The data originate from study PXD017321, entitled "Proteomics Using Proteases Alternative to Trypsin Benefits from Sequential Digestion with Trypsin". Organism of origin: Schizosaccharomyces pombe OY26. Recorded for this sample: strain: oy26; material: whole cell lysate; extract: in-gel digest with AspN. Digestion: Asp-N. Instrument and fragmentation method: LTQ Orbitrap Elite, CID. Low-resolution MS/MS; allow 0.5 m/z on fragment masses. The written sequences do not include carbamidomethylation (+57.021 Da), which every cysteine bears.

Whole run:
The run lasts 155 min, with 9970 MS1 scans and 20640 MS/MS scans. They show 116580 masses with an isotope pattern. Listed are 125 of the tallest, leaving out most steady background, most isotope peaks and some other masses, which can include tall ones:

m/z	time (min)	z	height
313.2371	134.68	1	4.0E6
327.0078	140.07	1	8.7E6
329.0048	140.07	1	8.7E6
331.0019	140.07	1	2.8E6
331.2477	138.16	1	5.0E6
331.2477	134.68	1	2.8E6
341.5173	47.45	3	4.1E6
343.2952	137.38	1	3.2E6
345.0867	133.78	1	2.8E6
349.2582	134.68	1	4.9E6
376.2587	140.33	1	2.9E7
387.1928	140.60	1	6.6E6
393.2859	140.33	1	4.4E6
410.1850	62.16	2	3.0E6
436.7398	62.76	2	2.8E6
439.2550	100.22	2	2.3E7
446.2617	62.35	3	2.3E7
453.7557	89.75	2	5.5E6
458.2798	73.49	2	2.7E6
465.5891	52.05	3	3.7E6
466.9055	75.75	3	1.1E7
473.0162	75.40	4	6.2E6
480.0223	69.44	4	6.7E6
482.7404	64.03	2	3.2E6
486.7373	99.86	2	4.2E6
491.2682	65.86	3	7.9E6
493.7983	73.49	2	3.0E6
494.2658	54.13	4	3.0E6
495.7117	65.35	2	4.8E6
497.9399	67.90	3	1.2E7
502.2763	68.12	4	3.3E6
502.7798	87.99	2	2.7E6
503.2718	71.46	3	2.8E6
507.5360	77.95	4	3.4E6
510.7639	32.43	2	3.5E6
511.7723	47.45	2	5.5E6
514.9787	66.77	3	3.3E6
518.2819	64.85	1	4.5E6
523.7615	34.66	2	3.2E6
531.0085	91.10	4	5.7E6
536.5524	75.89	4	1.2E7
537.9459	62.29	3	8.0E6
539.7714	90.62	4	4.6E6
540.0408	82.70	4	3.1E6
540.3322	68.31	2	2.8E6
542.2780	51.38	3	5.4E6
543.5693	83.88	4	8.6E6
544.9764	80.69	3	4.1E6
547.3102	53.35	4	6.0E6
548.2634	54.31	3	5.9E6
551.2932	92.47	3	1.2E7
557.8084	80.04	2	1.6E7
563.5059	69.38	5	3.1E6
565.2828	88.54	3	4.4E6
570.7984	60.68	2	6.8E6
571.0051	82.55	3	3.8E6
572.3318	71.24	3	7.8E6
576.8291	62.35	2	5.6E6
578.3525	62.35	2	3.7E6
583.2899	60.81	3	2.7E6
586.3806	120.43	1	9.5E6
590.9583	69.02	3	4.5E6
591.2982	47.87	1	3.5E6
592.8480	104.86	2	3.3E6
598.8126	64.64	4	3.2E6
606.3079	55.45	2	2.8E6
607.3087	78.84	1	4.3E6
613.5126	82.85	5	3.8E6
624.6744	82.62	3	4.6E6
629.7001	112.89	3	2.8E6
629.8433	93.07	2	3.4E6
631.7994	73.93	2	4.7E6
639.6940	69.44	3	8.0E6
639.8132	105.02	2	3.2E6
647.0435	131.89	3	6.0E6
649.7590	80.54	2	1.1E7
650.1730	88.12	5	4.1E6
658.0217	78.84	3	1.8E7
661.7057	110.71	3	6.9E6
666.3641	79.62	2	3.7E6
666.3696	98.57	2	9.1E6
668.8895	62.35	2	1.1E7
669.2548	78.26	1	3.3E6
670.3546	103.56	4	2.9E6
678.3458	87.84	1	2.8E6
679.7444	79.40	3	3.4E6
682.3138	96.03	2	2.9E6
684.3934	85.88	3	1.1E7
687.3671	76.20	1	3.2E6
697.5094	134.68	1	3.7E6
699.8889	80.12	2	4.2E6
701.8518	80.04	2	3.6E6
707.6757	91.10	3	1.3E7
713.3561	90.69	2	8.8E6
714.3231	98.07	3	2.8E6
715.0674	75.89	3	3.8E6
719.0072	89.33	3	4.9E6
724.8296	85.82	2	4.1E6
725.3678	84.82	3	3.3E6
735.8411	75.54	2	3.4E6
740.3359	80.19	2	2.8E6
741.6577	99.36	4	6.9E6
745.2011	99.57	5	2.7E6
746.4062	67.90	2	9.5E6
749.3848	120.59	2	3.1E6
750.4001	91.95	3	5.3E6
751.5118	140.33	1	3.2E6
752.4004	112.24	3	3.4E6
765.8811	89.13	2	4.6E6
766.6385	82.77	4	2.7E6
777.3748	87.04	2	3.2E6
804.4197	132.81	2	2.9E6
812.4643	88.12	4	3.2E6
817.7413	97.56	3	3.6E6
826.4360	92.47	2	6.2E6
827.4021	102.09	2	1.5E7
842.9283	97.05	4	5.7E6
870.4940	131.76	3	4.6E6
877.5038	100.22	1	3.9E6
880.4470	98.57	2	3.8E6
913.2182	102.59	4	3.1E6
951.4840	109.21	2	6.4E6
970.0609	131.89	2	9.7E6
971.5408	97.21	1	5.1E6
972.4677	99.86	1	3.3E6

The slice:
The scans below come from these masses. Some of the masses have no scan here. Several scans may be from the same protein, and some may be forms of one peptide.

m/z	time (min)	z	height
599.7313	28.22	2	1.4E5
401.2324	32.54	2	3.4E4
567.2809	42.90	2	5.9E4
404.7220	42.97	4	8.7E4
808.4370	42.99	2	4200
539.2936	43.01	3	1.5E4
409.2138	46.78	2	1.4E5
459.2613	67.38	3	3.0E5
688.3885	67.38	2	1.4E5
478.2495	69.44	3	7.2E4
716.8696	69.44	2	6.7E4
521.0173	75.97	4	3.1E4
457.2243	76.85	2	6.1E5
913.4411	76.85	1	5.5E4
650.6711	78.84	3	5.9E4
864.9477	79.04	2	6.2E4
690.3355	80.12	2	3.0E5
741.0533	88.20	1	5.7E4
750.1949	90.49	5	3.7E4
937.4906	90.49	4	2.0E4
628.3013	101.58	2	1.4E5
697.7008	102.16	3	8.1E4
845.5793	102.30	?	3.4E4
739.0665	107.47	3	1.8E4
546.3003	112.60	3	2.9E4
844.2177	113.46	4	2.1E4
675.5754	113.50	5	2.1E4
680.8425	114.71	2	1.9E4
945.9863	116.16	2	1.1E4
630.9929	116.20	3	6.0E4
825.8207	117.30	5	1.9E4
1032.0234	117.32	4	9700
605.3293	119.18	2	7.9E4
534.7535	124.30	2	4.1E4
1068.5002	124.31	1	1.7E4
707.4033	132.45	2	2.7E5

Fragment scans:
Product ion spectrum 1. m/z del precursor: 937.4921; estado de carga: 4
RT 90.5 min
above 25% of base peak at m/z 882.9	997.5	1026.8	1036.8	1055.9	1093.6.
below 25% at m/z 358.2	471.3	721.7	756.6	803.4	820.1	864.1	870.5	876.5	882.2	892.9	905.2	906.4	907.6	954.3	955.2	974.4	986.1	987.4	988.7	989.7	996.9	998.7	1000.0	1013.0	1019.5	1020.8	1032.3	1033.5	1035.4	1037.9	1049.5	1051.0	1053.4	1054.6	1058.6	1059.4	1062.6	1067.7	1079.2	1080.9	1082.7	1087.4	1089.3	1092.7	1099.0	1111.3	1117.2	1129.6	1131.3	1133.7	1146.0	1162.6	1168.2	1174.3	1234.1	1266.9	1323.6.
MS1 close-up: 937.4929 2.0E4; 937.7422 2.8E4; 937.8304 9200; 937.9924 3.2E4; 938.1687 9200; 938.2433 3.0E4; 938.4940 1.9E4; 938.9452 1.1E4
Proposed sequence: DIEIISSESGAPEVVLHGEAAKAATTAGVKSVSVSISH
How sure: 90%
Competing matches: nothing close
From: Fatty acid synthase subunit alpha (fas2, Q10289)
Peak assignments:
- b3+, 358.2
- b4+, 471.3
- y27+++, 882.9
- y28+++, 906.4
- b9+, 974.4
- y21++, 986.1
- y31+++, 997.5
- y33-H2O+++, 1049.5
- y22++, 1054.6
- y23++, 1111.3
- b22++, 1117.2
- b35+++, 1131.3

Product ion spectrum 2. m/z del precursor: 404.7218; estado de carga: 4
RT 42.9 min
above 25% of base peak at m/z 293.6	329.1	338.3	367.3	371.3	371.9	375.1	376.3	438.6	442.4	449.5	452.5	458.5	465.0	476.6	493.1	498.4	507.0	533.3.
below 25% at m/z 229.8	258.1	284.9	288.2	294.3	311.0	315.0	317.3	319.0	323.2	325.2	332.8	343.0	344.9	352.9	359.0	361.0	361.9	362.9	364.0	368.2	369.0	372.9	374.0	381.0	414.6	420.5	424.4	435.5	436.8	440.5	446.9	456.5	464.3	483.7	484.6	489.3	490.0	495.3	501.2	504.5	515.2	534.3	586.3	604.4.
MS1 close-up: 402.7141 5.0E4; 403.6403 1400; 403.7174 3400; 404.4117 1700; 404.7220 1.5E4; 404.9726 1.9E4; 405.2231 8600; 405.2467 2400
Proposed sequence: DKNTRIFHAGTSIR
How sure: 99%
Competing matches: nothing close
From: Bifunctional purine biosynthetic protein ADE1 (ade1, P20772)
Peak assignments:
- y2+, 288.2
- y7++, 371.3
- y3+, 375.1
- b7++, 438.6
- y12+++, 458.5
- y9++ or y13+++, 501.2
- b8++, 507.0
- y5+, 533.3
- y5+ M+1, 534.3
- y6+, 604.4

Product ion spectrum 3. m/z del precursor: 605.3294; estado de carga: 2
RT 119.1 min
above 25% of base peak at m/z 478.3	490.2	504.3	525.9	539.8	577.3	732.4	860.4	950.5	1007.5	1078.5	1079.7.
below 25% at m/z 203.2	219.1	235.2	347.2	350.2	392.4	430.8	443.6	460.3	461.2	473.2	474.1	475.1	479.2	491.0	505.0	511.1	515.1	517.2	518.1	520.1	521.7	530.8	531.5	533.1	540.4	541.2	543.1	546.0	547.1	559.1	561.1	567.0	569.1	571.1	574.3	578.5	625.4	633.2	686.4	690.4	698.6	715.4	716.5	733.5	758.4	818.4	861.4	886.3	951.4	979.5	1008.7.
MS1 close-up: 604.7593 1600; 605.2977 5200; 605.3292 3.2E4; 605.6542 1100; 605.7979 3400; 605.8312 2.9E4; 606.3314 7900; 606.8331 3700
Proposed sequence: DFEQLVKFAL
How sure: 99%
Competing matches: nothing close
From: Bifunctional purine biosynthetic protein ADE1 (ade1, P20772)
Peak assignments:
- y2+, 203.2
- a2+, 235.2
- y3+, 350.2
- b7++, 430.8
- y4-H2O+, 460.3
- y4+, 478.3
- y4+ M+1, 479.2
- b8++, 504.3
- b4+, 520.1
- b9++, 539.8
- y5+, 577.3
- y5+ M+1, 578.5
- b5+, 633.2
- y6+, 690.4
- b6-NH3+, 715.4
- b6+, 732.4
- b6+ M+1, 733.5
- y7+, 818.4
- b7+, 860.4
- b7+ M+1, 861.4
- a8+, 979.5
- b8+, 1007.5
- b8+ M+1, 1008.7
- b9+, 1078.5
- b9+ M+1, 1079.7

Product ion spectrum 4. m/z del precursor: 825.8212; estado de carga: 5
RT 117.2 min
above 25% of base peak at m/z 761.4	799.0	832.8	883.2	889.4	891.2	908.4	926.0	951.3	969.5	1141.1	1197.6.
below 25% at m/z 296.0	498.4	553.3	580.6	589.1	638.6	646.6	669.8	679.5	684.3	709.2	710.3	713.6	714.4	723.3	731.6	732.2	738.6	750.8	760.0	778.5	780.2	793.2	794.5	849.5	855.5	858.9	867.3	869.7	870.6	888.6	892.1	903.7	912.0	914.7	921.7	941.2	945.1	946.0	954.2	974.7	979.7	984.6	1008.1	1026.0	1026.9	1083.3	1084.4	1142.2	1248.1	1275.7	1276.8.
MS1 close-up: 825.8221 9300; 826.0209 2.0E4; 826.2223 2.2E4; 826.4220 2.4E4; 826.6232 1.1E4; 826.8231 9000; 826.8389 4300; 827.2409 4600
Proposed sequence: DPTIAPIRGALAVWGLTIDDLGVASFHGTSTKANEKNEC
How sure: 90%
Competing matches: nothing close
From: Fatty acid synthase subunit alpha (fas2, Q10289)
Peak assignments:
- b3-H2O+, 296.0
- b5+, 498.4
- b11++, 553.3
- b12++, 589.1
- b13++, 638.6
- y12++, 669.8
- y5+, 679.5
- y19+++, 684.3
- b14++, 731.6
- y13++, 738.6
- b15++, 760.0
- y6+, 793.2
- y15++, 855.5
- b17++, 867.3
- y16++, 891.2
- y19++, 1026.0
- y20++, 1083.3
- b13+, 1275.7

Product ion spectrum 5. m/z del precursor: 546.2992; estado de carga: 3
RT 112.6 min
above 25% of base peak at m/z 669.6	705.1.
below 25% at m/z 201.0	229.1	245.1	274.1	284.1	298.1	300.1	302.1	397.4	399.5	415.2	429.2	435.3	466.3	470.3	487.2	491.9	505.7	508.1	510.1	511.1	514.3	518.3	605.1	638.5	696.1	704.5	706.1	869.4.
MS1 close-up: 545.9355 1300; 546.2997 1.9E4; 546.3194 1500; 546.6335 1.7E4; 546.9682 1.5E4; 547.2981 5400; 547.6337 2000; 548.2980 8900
Proposed sequence: DLAEIILACVNHRL
How sure: 99%
Competing matches: nothing close
From: Bifunctional purine biosynthetic protein ADE1 (ade1, P20772)
Peak assignments:
- a2+, 201.0
- b2+, 229.1
- b4+, 429.2
- y7++, 435.3
- y10++, 605.1
- y11++, 669.6
- y12++, 705.1

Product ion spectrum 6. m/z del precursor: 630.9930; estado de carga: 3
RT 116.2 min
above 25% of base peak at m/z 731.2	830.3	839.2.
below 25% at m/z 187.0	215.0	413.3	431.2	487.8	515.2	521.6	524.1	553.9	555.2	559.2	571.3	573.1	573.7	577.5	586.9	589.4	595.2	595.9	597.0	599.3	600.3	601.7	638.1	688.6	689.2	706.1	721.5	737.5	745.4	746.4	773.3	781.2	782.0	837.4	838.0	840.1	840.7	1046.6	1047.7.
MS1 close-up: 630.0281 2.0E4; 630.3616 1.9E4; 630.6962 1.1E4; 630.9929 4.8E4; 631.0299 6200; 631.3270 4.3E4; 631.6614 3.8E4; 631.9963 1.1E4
Proposed sequence: DVDTWEVPEVFKWLK
How sure: 99%
Competing matches: nothing close
From: Bifunctional purine biosynthetic protein ADE1 (ade1, P20772)
Peak assignments:
- a2+, 187.0
- b2+, 215.0
- b4+, 431.2
- y8++, 524.1
- y13-H2O+++, 553.9
- y9++, 573.7
- b5-H2O+, 599.3
- b5-H2O+ M+1, 600.3
- y10++, 638.1
- y11++, 731.2
- b6+, 746.4
- y12++, 781.2
- y13-H2O++ or y13-NH3++, 830.3
- y13++, 839.2
- y8+, 1046.6
- y8+ M+1, 1047.7

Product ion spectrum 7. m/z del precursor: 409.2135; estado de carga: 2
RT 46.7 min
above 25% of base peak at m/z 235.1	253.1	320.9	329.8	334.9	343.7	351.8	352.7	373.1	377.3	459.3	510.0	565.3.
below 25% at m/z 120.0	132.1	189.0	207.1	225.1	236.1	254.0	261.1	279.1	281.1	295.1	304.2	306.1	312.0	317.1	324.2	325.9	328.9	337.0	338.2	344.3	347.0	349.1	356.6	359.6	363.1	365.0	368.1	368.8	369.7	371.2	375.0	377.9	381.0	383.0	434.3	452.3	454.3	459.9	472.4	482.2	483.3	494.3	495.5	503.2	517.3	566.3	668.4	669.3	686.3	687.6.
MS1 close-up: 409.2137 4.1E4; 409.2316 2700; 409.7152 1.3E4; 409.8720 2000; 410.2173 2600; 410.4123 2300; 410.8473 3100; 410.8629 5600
Proposed sequence: DHAKSFL
How sure: 99%
Competing matches: nothing close
From: Bifunctional purine biosynthetic protein ADE1 (ade1, P20772)
Peak assignments:
- imm F, 120.0
- y1+, 132.1
- a2+, 225.1
- b2-H2O+, 235.1
- b2+, 253.1
- y2-H2O+, 261.1
- y2+, 279.1
- b3-H2O+, 306.1
- b3+, 324.2
- b6++, 343.7
- y6++, 351.8
- b4-H2O+, 434.3
- b4+, 452.3
- y4+, 494.3
- y5+, 565.3
- y5+ M+1, 566.3
- b6-H2O+, 668.4
- b6+, 686.3

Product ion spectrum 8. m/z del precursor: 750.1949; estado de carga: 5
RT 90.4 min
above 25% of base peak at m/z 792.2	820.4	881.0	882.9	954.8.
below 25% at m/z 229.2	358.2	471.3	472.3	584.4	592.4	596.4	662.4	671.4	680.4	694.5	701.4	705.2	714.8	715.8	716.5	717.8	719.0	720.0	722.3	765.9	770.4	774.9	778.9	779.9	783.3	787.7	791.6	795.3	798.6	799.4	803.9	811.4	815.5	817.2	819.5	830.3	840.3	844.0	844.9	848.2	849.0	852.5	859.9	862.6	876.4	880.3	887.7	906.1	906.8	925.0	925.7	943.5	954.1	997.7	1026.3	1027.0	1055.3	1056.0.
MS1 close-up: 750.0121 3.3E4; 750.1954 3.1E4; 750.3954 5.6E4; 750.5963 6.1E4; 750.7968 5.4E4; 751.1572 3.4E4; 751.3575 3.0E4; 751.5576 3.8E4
The same neutral mass as scan 1, at another charge and at about the same time. Shared peaks include that scan's b3+, b4+ and y27+++.
Proposed sequence: DIEIISSESGAPEVVLHGEAAKAATTAGVKSVSVSISH
How sure: 90%
Competing matches: nothing close
From: Fatty acid synthase subunit alpha (fas2, Q10289)
Peak assignments:
- b2+, 229.2
- b3+, 358.2
- b4+, 471.3
- b5+, 584.4
- b6+, 671.4
- y8+, 815.5
- b16++ or b25-H2O+++, 820.4
- b26+++, 859.9
- y27+++, 882.9
- y9+, 943.5

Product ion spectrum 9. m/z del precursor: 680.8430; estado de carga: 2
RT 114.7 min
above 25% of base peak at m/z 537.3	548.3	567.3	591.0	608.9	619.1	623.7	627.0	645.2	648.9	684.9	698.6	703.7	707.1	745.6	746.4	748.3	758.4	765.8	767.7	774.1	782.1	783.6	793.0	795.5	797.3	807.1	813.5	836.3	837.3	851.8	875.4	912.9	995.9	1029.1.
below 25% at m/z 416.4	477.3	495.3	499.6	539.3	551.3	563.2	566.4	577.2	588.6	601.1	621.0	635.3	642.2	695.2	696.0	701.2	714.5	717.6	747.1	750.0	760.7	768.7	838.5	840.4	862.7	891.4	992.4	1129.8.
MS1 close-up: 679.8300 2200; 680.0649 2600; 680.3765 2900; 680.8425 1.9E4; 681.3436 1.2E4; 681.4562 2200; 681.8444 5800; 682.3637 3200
Proposed sequence: DTVGIDLVAMNVN
How sure: 90%
Competing matches: nothing close
From: Bifunctional purine biosynthetic protein ADE1 (ade1, P20772)
Peak assignments:
- y4+, 477.3
- y5+, 548.3
- b7+, 714.5
- y7+, 760.7
- b8+, 813.5
- y8+, 875.4
- b11+, 1129.8

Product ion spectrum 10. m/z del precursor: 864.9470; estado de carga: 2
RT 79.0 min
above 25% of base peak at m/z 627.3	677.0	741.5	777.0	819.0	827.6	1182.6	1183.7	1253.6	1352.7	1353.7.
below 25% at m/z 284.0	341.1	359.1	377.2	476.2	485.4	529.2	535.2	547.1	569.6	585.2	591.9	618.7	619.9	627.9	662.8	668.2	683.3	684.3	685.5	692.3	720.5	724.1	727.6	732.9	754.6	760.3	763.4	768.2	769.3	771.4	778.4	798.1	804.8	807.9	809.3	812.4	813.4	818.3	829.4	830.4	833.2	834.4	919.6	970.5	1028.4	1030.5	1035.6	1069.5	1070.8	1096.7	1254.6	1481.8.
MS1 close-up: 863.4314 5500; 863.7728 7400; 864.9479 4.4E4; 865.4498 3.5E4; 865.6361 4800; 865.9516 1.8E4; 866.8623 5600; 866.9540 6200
Proposed sequence: DGNVVTNGGRVLAVEATG
How sure: 99%
Competing matches: nothing close
From: Bifunctional purine biosynthetic protein ADE1 (ade1, P20772)
Peak assignments:
- y4-H2O+, 359.1
- y4+, 377.2
- y5+, 476.2
- b5+, 485.4
- y6-H2O+, 529.2
- b11++, 535.2
- y6+, 547.1
- b12++, 591.9
- b13++, 627.3
- b14++, 677.0
- b7-NH3+, 683.3
- b15++, 741.5
- b16++, 777.0
- y17++, 807.9
- b17++, 827.6
- b10+, 970.5
- b11+, 1069.5
- b12+, 1182.6
- b12+ M+1, 1183.7
- b13+, 1253.6
- b13+ M+1, 1254.6
- b14+, 1352.7
- b14+ M+1, 1353.7
- b15+, 1481.8

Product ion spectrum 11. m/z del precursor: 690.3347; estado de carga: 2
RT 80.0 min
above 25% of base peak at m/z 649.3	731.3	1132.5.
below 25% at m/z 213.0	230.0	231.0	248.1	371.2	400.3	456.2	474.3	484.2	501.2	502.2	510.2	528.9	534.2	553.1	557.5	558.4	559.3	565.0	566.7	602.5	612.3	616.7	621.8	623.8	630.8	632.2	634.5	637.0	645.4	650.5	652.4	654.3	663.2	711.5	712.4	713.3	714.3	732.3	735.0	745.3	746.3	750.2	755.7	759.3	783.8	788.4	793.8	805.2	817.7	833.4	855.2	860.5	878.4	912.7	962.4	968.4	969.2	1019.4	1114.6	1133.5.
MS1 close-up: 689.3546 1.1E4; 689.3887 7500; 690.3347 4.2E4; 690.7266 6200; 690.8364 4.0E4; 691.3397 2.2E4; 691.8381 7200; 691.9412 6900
Proposed sequence: DRVMFPSEGIQT
How sure: 99%
Competing matches: nothing close
From: Fatty acid synthase subunit alpha (fas2, Q10289)
Peak assignments:
- y2-H2O+, 230.0
- y2+, 248.1
- b3+, 371.2
- y4-H2O+, 400.3
- b4-H2O+, 484.2
- b4+, 502.2
- b9++, 510.2
- b10++, 566.7
- b11++, 630.8
- b5-NH3+, 632.2
- b5+, 649.3
- y7-H2O+, 713.3
- y7+, 731.3
- y7+ M+1, 732.3
- b6+, 746.3
- b7+, 833.4
- y8-H2O+, 860.5
- y8+, 878.4
- b8+, 962.4
- b9+, 1019.4
- b10-H2O+, 1114.6
- b10+, 1132.5
- b10+ M+1, 1133.5

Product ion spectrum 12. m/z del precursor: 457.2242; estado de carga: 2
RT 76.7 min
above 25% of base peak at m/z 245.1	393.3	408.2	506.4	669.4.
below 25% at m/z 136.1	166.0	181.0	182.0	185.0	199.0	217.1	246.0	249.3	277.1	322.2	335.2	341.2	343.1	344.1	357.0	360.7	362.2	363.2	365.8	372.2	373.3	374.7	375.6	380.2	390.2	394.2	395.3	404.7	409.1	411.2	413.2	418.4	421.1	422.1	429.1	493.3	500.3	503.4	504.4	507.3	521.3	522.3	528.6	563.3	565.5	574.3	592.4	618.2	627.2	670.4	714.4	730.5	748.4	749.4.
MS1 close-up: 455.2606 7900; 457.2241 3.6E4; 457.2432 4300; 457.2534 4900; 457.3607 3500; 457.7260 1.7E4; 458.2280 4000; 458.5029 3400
Proposed sequence: DEYLARF
How sure: 99%
Competing matches: nothing close
From: Fatty acid synthase subunit alpha (fas2, Q10289)
Peak assignments:
- imm Y, 136.1
- y1+, 166.0
- a2+, 217.1
- b2+, 245.1
- y2+, 322.2
- y5++, 335.2
- b6++, 374.7
- b3-H2O+, 390.2
- y3+, 393.3
- y3+ M+1, 394.2
- b3+, 408.2
- b3+ M+1, 409.1
- a4+, 493.3
- b4-H2O+, 503.4
- y4+, 506.4
- y4+ M+1, 507.3
- b4+, 521.3
- b4+ M+1, 522.3
- b5-H2O+, 574.3
- b5+, 592.4
- y5+, 669.4
- y5+ M+1, 670.4
- b6-H2O+, 730.5
- b6+, 748.4
- b6+ M+1, 749.4

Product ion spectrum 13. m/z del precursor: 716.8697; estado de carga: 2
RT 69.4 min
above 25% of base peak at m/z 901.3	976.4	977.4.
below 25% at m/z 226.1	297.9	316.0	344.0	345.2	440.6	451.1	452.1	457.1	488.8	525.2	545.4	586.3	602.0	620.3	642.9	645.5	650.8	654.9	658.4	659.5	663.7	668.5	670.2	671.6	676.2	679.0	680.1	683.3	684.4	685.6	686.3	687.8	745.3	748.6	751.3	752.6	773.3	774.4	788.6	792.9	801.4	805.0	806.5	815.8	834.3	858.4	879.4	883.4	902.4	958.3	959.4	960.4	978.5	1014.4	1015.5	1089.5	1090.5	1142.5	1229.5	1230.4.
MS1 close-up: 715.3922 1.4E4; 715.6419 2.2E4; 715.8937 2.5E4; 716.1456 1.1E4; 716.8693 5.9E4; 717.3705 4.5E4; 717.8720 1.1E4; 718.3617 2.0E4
Proposed sequence: DDILPKPESFSKG
How sure: 99%
Competing matches: nothing close
From: Bifunctional purine biosynthetic protein ADE1 (ade1, P20772)
Peak assignments:
- a3+, 316.0
- b3+, 344.0
- b4+, 457.1
- y9++, 488.8
- y5+, 525.2
- y10++, 545.4
- y11++, 602.0
- y12++, 659.5
- y7+, 751.3
- y8+, 879.4
- y9-H2O+, 958.3
- y9-NH3+, 959.4
- y9-NH3+ M+1, 960.4
- y9+, 976.4
- y9+ M+1, 977.4
- y10+, 1089.5
- y10+ M+1, 1090.5
- b10+, 1142.5
- b11+, 1229.5

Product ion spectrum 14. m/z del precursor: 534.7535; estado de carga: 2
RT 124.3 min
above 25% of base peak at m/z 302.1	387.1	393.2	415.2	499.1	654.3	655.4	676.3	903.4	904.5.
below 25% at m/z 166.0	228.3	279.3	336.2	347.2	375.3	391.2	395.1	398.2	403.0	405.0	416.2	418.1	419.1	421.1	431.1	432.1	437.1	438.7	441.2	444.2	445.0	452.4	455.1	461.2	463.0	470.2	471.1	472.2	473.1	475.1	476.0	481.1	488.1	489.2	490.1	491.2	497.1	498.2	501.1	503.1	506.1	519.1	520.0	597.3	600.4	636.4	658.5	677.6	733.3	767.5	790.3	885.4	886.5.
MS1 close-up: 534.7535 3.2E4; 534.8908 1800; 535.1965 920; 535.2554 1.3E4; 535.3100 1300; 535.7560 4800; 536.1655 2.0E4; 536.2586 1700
Proposed sequence: DADIGGFGGIF
How sure: 99%
Competing matches: nothing close
From: Bifunctional purine biosynthetic protein ADE1 (ade1, P20772)
Peak assignments:
- y1+, 166.0
- y2+, 279.3
- b3+, 302.1
- y3+, 336.2
- y4-H2O+, 375.3
- a4+, 387.1
- y4+, 393.2
- b4-NH3+, 398.2
- b4+, 415.2
- b4+ M+1, 416.2
- a5+, 444.2
- b5+, 472.2
- y6+, 597.3
- y7+, 654.3
- y7+ M+1, 655.4
- b7+, 676.3
- b8+, 733.3
- y8+, 767.5
- b9+, 790.3
- b10-H2O+, 885.4
- b10-H2O+ M+1, 886.5
- b10+, 903.4
- b10+ M+1, 904.5

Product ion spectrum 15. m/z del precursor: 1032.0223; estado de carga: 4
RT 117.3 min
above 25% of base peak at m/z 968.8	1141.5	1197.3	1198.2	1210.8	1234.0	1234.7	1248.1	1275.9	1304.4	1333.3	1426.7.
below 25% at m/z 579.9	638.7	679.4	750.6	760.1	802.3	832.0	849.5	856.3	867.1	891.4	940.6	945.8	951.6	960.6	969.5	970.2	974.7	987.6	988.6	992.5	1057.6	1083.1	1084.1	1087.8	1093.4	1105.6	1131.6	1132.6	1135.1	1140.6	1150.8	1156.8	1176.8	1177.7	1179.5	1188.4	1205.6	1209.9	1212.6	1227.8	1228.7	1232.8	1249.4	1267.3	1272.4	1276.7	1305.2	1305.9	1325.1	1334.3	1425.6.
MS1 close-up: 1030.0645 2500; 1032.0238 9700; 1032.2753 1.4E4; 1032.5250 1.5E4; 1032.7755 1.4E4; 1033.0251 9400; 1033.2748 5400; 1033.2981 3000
The same neutral mass as scan 4, at another charge and at about the same time. Shared peaks include scan 4's b13+, b15++, b17++, y5+ and y20++.
Proposed sequence: DPTIAPIRGALAVWGLTIDDLGVASFHGTSTKANEKNEC
How sure: 90%
Competing matches: nothing close
From: Fatty acid synthase subunit alpha (fas2, Q10289)
Peak assignments:
- y5+, 679.4
- b15++, 760.1
- b17++, 867.1
- y17++, 940.6
- y8+ or b10+, 992.5
- y20++, 1083.1
- y9+, 1093.4
- b11+, 1105.6
- y21-H2O++, 1131.6
- y21++, 1140.6
- b12+, 1176.8
- b12+ M+1, 1177.7
- y22++, 1197.3
- y35+++, 1234.0
- b13+, 1275.9
- b13+ M+1, 1276.7
- y24++, 1304.4
- y26++, 1425.6

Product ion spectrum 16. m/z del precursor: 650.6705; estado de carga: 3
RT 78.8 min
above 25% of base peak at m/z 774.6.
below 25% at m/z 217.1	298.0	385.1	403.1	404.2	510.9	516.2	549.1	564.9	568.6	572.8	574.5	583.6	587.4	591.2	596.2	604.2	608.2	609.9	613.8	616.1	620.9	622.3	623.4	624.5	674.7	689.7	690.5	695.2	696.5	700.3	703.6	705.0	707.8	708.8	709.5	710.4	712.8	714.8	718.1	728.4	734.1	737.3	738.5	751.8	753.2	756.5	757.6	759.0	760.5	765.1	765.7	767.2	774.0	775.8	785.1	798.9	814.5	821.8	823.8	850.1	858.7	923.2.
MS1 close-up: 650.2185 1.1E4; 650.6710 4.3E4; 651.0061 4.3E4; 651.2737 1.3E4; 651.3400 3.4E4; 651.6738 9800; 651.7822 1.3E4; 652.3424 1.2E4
Proposed sequence: ASKSKAGTWTFPATLPAES
How sure: 90%
Competing matches: nothing close
From: Fatty acid synthase subunit alpha (fas2, Q10289)
Peak assignments:
- y4+, 403.1
- y4+ M+1, 404.2
- y5+, 516.2
- b18+++, 616.1
- b15-H2O++, 765.7
- b15++, 774.6
- b17++, 858.7
- b18++, 923.2

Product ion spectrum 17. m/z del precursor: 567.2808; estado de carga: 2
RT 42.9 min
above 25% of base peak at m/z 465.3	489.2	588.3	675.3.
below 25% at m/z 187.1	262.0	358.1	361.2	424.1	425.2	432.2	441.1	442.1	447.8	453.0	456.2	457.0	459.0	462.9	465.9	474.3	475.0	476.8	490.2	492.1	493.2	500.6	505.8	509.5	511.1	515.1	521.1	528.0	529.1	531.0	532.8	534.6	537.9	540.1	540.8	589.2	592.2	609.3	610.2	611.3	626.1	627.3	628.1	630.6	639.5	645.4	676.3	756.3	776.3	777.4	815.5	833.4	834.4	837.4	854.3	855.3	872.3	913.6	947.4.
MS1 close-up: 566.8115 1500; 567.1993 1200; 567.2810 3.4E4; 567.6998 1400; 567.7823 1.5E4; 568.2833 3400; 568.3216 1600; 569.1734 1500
Proposed sequence: DANGTSVGAVSR
How sure: 99%
Competing matches: nothing close
From: Bifunctional purine biosynthetic protein ADE1 (ade1, P20772)
Peak assignments:
- b2+, 187.1
- y2+, 262.0
- b4+, 358.1
- y3+, 361.2
- y4+, 432.2
- b5-H2O+, 441.1
- b5+, 459.0
- y10-H2O++, 465.3
- y10++, 474.3
- y5+, 489.2
- y5+ M+1, 490.2
- y6+, 588.3
- y6+ M+1, 589.2
- b7-H2O+, 627.3
- y7+, 675.3
- y7+ M+1, 676.3
- b9-NH3+, 756.3
- y8+, 776.3
- y8+ M+1, 777.4
- y9+, 833.4
- y9+ M+1, 834.4
- b10-H2O+, 854.3
- b10-NH3+, 855.3
- b10+, 872.3
- y10+, 947.4

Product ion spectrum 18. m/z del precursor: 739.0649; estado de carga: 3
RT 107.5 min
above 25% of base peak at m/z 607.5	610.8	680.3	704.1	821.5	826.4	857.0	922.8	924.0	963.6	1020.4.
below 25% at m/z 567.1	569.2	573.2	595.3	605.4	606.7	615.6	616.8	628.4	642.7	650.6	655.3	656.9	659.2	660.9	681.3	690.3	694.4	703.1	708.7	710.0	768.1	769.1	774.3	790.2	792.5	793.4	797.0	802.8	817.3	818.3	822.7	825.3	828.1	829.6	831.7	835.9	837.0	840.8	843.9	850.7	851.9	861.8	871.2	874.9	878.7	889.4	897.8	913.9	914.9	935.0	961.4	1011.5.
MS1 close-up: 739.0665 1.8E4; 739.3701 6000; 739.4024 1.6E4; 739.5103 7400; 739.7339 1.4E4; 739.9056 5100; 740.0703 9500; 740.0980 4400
Proposed sequence: DDILPKPESFSKGDILLGLAS
How sure: 60%
Competing matches: other 40%
From: Bifunctional purine biosynthetic protein ADE1 (ade1, P20772), if the peptide is right
Peak assignments:
- y12++, 610.8
- b11++, 615.6
- b20+++, 704.1
- y16++, 831.7
- b16++, 878.7
- b17++, 935.0
- b18++, 963.6
- b19++, 1020.4

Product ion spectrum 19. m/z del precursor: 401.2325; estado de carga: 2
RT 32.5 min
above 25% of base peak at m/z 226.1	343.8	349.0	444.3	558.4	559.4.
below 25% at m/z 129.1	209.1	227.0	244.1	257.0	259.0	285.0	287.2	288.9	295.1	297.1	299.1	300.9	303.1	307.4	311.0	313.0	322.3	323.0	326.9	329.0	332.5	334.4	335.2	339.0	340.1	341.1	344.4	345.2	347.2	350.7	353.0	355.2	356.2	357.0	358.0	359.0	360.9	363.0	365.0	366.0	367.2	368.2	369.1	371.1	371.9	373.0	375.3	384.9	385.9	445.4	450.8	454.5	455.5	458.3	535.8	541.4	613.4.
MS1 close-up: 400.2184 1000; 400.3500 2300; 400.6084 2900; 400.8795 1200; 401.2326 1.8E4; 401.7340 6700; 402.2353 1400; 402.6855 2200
Proposed sequence: DKNVRLG
How sure: 99%
Competing matches: nothing close
From: Bifunctional purine biosynthetic protein ADE1 (ade1, P20772)
Peak assignments:
- b2-H2O+, 226.1
- b2+, 244.1
- b3-NH3+, 341.1
- y6++, 343.8
- y3+, 345.2
- y4+, 444.3
- y4+ M+1, 445.4
- y5+, 558.4
- y5+ M+1, 559.4
- b5+, 613.4

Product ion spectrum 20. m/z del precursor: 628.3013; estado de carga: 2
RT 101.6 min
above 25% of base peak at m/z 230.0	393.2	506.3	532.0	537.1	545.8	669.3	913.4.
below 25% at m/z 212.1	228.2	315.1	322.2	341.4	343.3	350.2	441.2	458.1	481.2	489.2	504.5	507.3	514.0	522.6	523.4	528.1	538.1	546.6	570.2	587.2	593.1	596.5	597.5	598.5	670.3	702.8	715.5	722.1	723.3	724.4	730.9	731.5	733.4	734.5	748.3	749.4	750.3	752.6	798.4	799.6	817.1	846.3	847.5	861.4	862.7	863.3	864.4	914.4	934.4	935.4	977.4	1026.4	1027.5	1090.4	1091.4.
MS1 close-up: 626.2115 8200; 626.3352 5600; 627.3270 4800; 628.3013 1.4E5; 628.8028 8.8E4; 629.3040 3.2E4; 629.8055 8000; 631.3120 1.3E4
Against scan 12, the neutral mass is about 342.15 Da heavier. The peaks in common include scan 12's y2+, y3+, y4+ and y5+. Moved by the same mass: scan 12's b2+ to 587.2 (b5+ here), b3+ to 750.3 (b6+ here), b4+ to 863.3 (b7+ here), b5+ to 934.4 (b8+ here), b6+ to 1090.4 (b9+ here).
Proposed sequence: DNIDEYLARF
How sure: 99%
Competing matches: nothing close
From: Fatty acid synthase subunit alpha (fas2, Q10289)
Peak assignments:
- b2-H2O+, 212.1
- b2+, 230.0
- a3+, 315.1
- y2+, 322.2
- y3+, 393.2
- b4-NH3+, 441.2
- b4+, 458.1
- y4-NH3+, 489.2
- y4+, 506.3
- y4+ M+1, 507.3
- b9++, 545.8
- b5-NH3+, 570.2
- b5+, 587.2
- y5+, 669.3
- y5+ M+1, 670.3
- b6+, 750.3
- y6+, 798.4
- y6+ M+1, 799.6
- b7-NH3+, 846.3
- b7+, 863.3
- b7+ M+1, 864.4
- y7+, 913.4
- y7+ M+1, 914.4
- b8+, 934.4
- b8+ M+1, 935.4
- y8+, 1026.4
- y8+ M+1, 1027.5
- b9+, 1090.4
- b9+ M+1, 1091.4

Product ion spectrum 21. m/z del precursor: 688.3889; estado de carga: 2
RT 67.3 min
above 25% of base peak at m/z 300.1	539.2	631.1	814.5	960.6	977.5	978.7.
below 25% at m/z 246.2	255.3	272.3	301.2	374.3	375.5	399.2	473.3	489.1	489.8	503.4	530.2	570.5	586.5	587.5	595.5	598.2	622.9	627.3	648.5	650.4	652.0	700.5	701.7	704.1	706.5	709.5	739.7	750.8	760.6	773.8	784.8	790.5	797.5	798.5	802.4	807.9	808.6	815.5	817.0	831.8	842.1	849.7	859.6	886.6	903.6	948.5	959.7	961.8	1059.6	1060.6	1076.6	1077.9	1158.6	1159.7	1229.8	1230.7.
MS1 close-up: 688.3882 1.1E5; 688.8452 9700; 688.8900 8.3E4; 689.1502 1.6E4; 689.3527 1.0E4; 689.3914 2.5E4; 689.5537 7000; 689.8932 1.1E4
Proposed sequence: DALVYNNLVRAK
How sure: 99%
Competing matches: nothing close
From: Fatty acid synthase subunit alpha (fas2, Q10289)
Peak assignments:
- a3+, 272.3
- b3+, 300.1
- y3+, 374.3
- y3+ M+1, 375.5
- b4+, 399.2
- y4+, 473.3
- y9++, 539.2
- y5+, 586.5
- y5+ M+1, 587.5
- y10++, 595.5
- y11++, 631.1
- y6+, 700.5
- y6+ M+1, 701.7
- y7-NH3+, 797.5
- y7-NH3+ M+1, 798.5
- y7+, 814.5
- y7+ M+1, 815.5
- b8+, 903.6
- y8-NH3+, 960.6
- y8-NH3+ M+1, 961.8
- y8+, 977.5
- y8+ M+1, 978.7
- y9-NH3+, 1059.6
- y9-NH3+ M+1, 1060.6
- y9+, 1076.6
- b10+, 1158.6
- b10+ M+1, 1159.7
- b11+, 1229.8
- b11+ M+1, 1230.7

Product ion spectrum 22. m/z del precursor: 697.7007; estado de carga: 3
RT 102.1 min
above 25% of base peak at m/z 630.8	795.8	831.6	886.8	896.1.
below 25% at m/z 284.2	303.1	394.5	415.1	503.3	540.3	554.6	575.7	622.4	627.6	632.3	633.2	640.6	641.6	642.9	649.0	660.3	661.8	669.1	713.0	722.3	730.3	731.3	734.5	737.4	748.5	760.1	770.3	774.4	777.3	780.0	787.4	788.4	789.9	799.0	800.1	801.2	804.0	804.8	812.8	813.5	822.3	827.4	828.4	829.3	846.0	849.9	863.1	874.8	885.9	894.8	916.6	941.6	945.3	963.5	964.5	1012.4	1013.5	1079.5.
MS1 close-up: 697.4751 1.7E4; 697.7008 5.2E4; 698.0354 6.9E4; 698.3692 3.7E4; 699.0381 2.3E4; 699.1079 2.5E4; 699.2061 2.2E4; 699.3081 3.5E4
Proposed sequence: DSVEAAVRLAYEGVKTVHF
How sure: 99%
Competing matches: nothing close
From: Bifunctional purine biosynthetic protein ADE1 (ade1, P20772)
Peak assignments:
- y2+, 303.1
- y4+, 503.3
- y9++, 540.3
- y10++, 575.7
- y11++, 632.3
- b18+++, 642.9
- y6+, 730.3
- y13++, 760.1
- y7+, 787.4
- y7+ M+1, 788.4
- y14++, 795.8
- y8+, 916.6
- b9+, 941.6
- y17++, 945.3
- b18++, 963.5
- b10+, 1012.4
- b10+ M+1, 1013.5
- y9+, 1079.5

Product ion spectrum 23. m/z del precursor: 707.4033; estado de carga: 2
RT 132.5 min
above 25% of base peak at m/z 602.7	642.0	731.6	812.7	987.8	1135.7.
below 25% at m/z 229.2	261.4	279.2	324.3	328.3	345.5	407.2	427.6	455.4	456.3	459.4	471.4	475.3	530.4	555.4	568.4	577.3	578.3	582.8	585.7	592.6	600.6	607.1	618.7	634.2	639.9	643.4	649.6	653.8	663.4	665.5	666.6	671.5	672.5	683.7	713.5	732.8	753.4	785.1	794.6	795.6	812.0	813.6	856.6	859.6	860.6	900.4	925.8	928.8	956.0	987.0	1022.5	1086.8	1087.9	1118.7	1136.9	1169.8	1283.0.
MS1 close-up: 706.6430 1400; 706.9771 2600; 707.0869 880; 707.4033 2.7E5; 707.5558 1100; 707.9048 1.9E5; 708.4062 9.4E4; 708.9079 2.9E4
Proposed sequence: DLVVQGAEPLIFL
How sure: 99%
Competing matches: nothing close
From: Bifunctional purine biosynthetic protein ADE1 (ade1, P20772)
Peak assignments:
- b2+, 229.2
- y2+, 279.2
- b3+, 328.3
- b5+, 555.4
- y5+, 602.7
- b7-H2O+, 665.5
- b7-NH3+, 666.6
- y6-H2O+, 713.5
- y6+, 731.6
- y6+ M+1, 732.8
- b8-H2O+, 794.6
- b8+, 812.7
- b8+ M+1, 813.6
- y8+, 859.6
- y8+ M+1, 860.6
- y9+, 987.8
- b10+, 1022.5
- y10+, 1086.8
- b11-NH3+, 1118.7
- b11+, 1135.7
- b11+ M+1, 1136.9
- b12+, 1283.0

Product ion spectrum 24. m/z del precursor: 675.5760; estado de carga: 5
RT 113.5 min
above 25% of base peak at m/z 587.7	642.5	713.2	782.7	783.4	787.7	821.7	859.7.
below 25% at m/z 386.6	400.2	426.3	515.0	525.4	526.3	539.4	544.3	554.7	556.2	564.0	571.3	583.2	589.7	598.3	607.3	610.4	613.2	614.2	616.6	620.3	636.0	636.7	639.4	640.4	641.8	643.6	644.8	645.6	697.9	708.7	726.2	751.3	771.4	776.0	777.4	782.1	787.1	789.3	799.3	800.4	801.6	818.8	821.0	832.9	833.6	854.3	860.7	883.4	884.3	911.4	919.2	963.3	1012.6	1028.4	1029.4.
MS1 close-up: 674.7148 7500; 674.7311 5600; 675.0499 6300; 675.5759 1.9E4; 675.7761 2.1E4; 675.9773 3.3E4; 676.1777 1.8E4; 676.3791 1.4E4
Proposed sequence: DLKQAGWNDPLLVSATDGVGSKLLIALSLNKH
How sure: 99%
Competing matches: nothing close
From: Bifunctional purine biosynthetic protein ADE1 (ade1, P20772)
Peak assignments:
- b5+, 556.2
- y5+, 598.3
- b6+, 613.2
- b6+ M+1, 614.2
- y19+++, 642.5
- y13++, 697.9
- y15++, 776.0
- y23+++ or y7+, 782.7
- b7+, 799.3
- y18++, 919.2
- b9+, 1028.4
- b9+ M+1, 1029.4

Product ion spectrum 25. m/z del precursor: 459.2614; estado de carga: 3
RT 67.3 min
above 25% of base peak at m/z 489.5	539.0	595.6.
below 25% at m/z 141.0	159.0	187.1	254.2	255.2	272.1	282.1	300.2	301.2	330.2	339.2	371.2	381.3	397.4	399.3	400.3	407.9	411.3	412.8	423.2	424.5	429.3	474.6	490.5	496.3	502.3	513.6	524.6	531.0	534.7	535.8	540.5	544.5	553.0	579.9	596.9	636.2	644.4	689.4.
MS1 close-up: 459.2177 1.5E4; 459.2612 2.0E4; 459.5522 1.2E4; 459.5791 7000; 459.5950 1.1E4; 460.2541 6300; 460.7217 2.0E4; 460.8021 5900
Same neutral mass as scan 21, at another charge and at about the same time. Recurring here: that scan's b3+, b4+, y9++ and y10++.
Proposed sequence: DALVYNNLVRAK
How sure: 90%
Competing matches: nothing close
From: Fatty acid synthase subunit alpha (fas2, Q10289)
Peak assignments:
- a2+, 159.0
- b2+, 187.1
- b3+, 300.2
- y10+++, 397.4
- b4+, 399.3
- b4+ M+1, 400.3
- y7++, 407.9
- y8++, 489.5
- y9++, 539.0
- y10++, 595.6

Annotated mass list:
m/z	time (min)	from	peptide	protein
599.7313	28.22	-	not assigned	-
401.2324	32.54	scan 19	DKNVRLG	ade1
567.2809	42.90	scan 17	DANGTSVGAVSR	ade1
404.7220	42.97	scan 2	DKNTRIFHAGTSIR	ade1
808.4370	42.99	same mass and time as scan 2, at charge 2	DKNTRIFHAGTSIR	ade1
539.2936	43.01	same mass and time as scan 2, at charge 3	DKNTRIFHAGTSIR	ade1
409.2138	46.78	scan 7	DHAKSFL	ade1
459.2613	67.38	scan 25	DALVYNNLVRAK	fas2
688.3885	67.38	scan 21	DALVYNNLVRAK	fas2
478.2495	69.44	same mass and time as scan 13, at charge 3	DDILPKPESFSKG	ade1
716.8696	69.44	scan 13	DDILPKPESFSKG	ade1
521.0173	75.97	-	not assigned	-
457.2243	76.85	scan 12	DEYLARF	fas2
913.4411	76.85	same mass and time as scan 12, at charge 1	DEYLARF	fas2
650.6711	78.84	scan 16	ASKSKAGTWTFPATLPAES	fas2
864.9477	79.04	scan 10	DGNVVTNGGRVLAVEATG	ade1
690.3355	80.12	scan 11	DRVMFPSEGIQT	fas2
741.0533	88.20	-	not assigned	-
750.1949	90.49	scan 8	DIEIISSESGAPEVVLHGEAAKAATTAGVKSVSVSISH	fas2
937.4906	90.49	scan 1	DIEIISSESGAPEVVLHGEAAKAATTAGVKSVSVSISH	fas2
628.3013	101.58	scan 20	DNIDEYLARF	fas2
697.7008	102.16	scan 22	DSVEAAVRLAYEGVKTVHF	ade1
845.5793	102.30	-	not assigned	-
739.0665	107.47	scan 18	DDILPKPESFSKGDILLGLAS (uncertain)	ade1, if the peptide is right
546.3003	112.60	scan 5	DLAEIILACVNHRL	ade1
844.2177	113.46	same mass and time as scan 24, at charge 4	DLKQAGWNDPLLVSATDGVGSKLLIALSLNKH	ade1
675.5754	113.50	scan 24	DLKQAGWNDPLLVSATDGVGSKLLIALSLNKH	ade1
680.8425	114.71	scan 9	DTVGIDLVAMNVN	ade1
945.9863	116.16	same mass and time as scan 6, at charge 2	DVDTWEVPEVFKWLK	ade1
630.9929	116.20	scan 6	DVDTWEVPEVFKWLK	ade1
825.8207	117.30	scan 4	DPTIAPIRGALAVWGLTIDDLGVASFHGTSTKANEKNEC	fas2
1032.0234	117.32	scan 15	DPTIAPIRGALAVWGLTIDDLGVASFHGTSTKANEKNEC	fas2
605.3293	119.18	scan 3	DFEQLVKFAL	ade1
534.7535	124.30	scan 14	DADIGGFGGIF	ade1
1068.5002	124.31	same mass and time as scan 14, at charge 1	DADIGGFGGIF	ade1
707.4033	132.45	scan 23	DLVVQGAEPLIFL	ade1

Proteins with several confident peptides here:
- Scans 1, 4, 8, 11, 12, 15, 16, 20, 21 and 25: 7 peptides of Fatty acid synthase subunit alpha (fas2, Q10289). These scans cover residues 1475-1513, 1571-1592, 1649-1660, 1681-1699 and 1792-1829 of its 1842 residues.
- Scans 2, 3, 5, 6, 7, 9, 10, 13, 14, 17, 19, 22, 23 and 24: 14 peptides of Bifunctional purine biosynthetic protein ADE1 (ade1, P20772). These scans cover residues 58-67, 135-141, 311-324, 363-413, 469-537, 586-610, 647-653 and 704-718 of its 788 residues. Scan 18 may belong here too.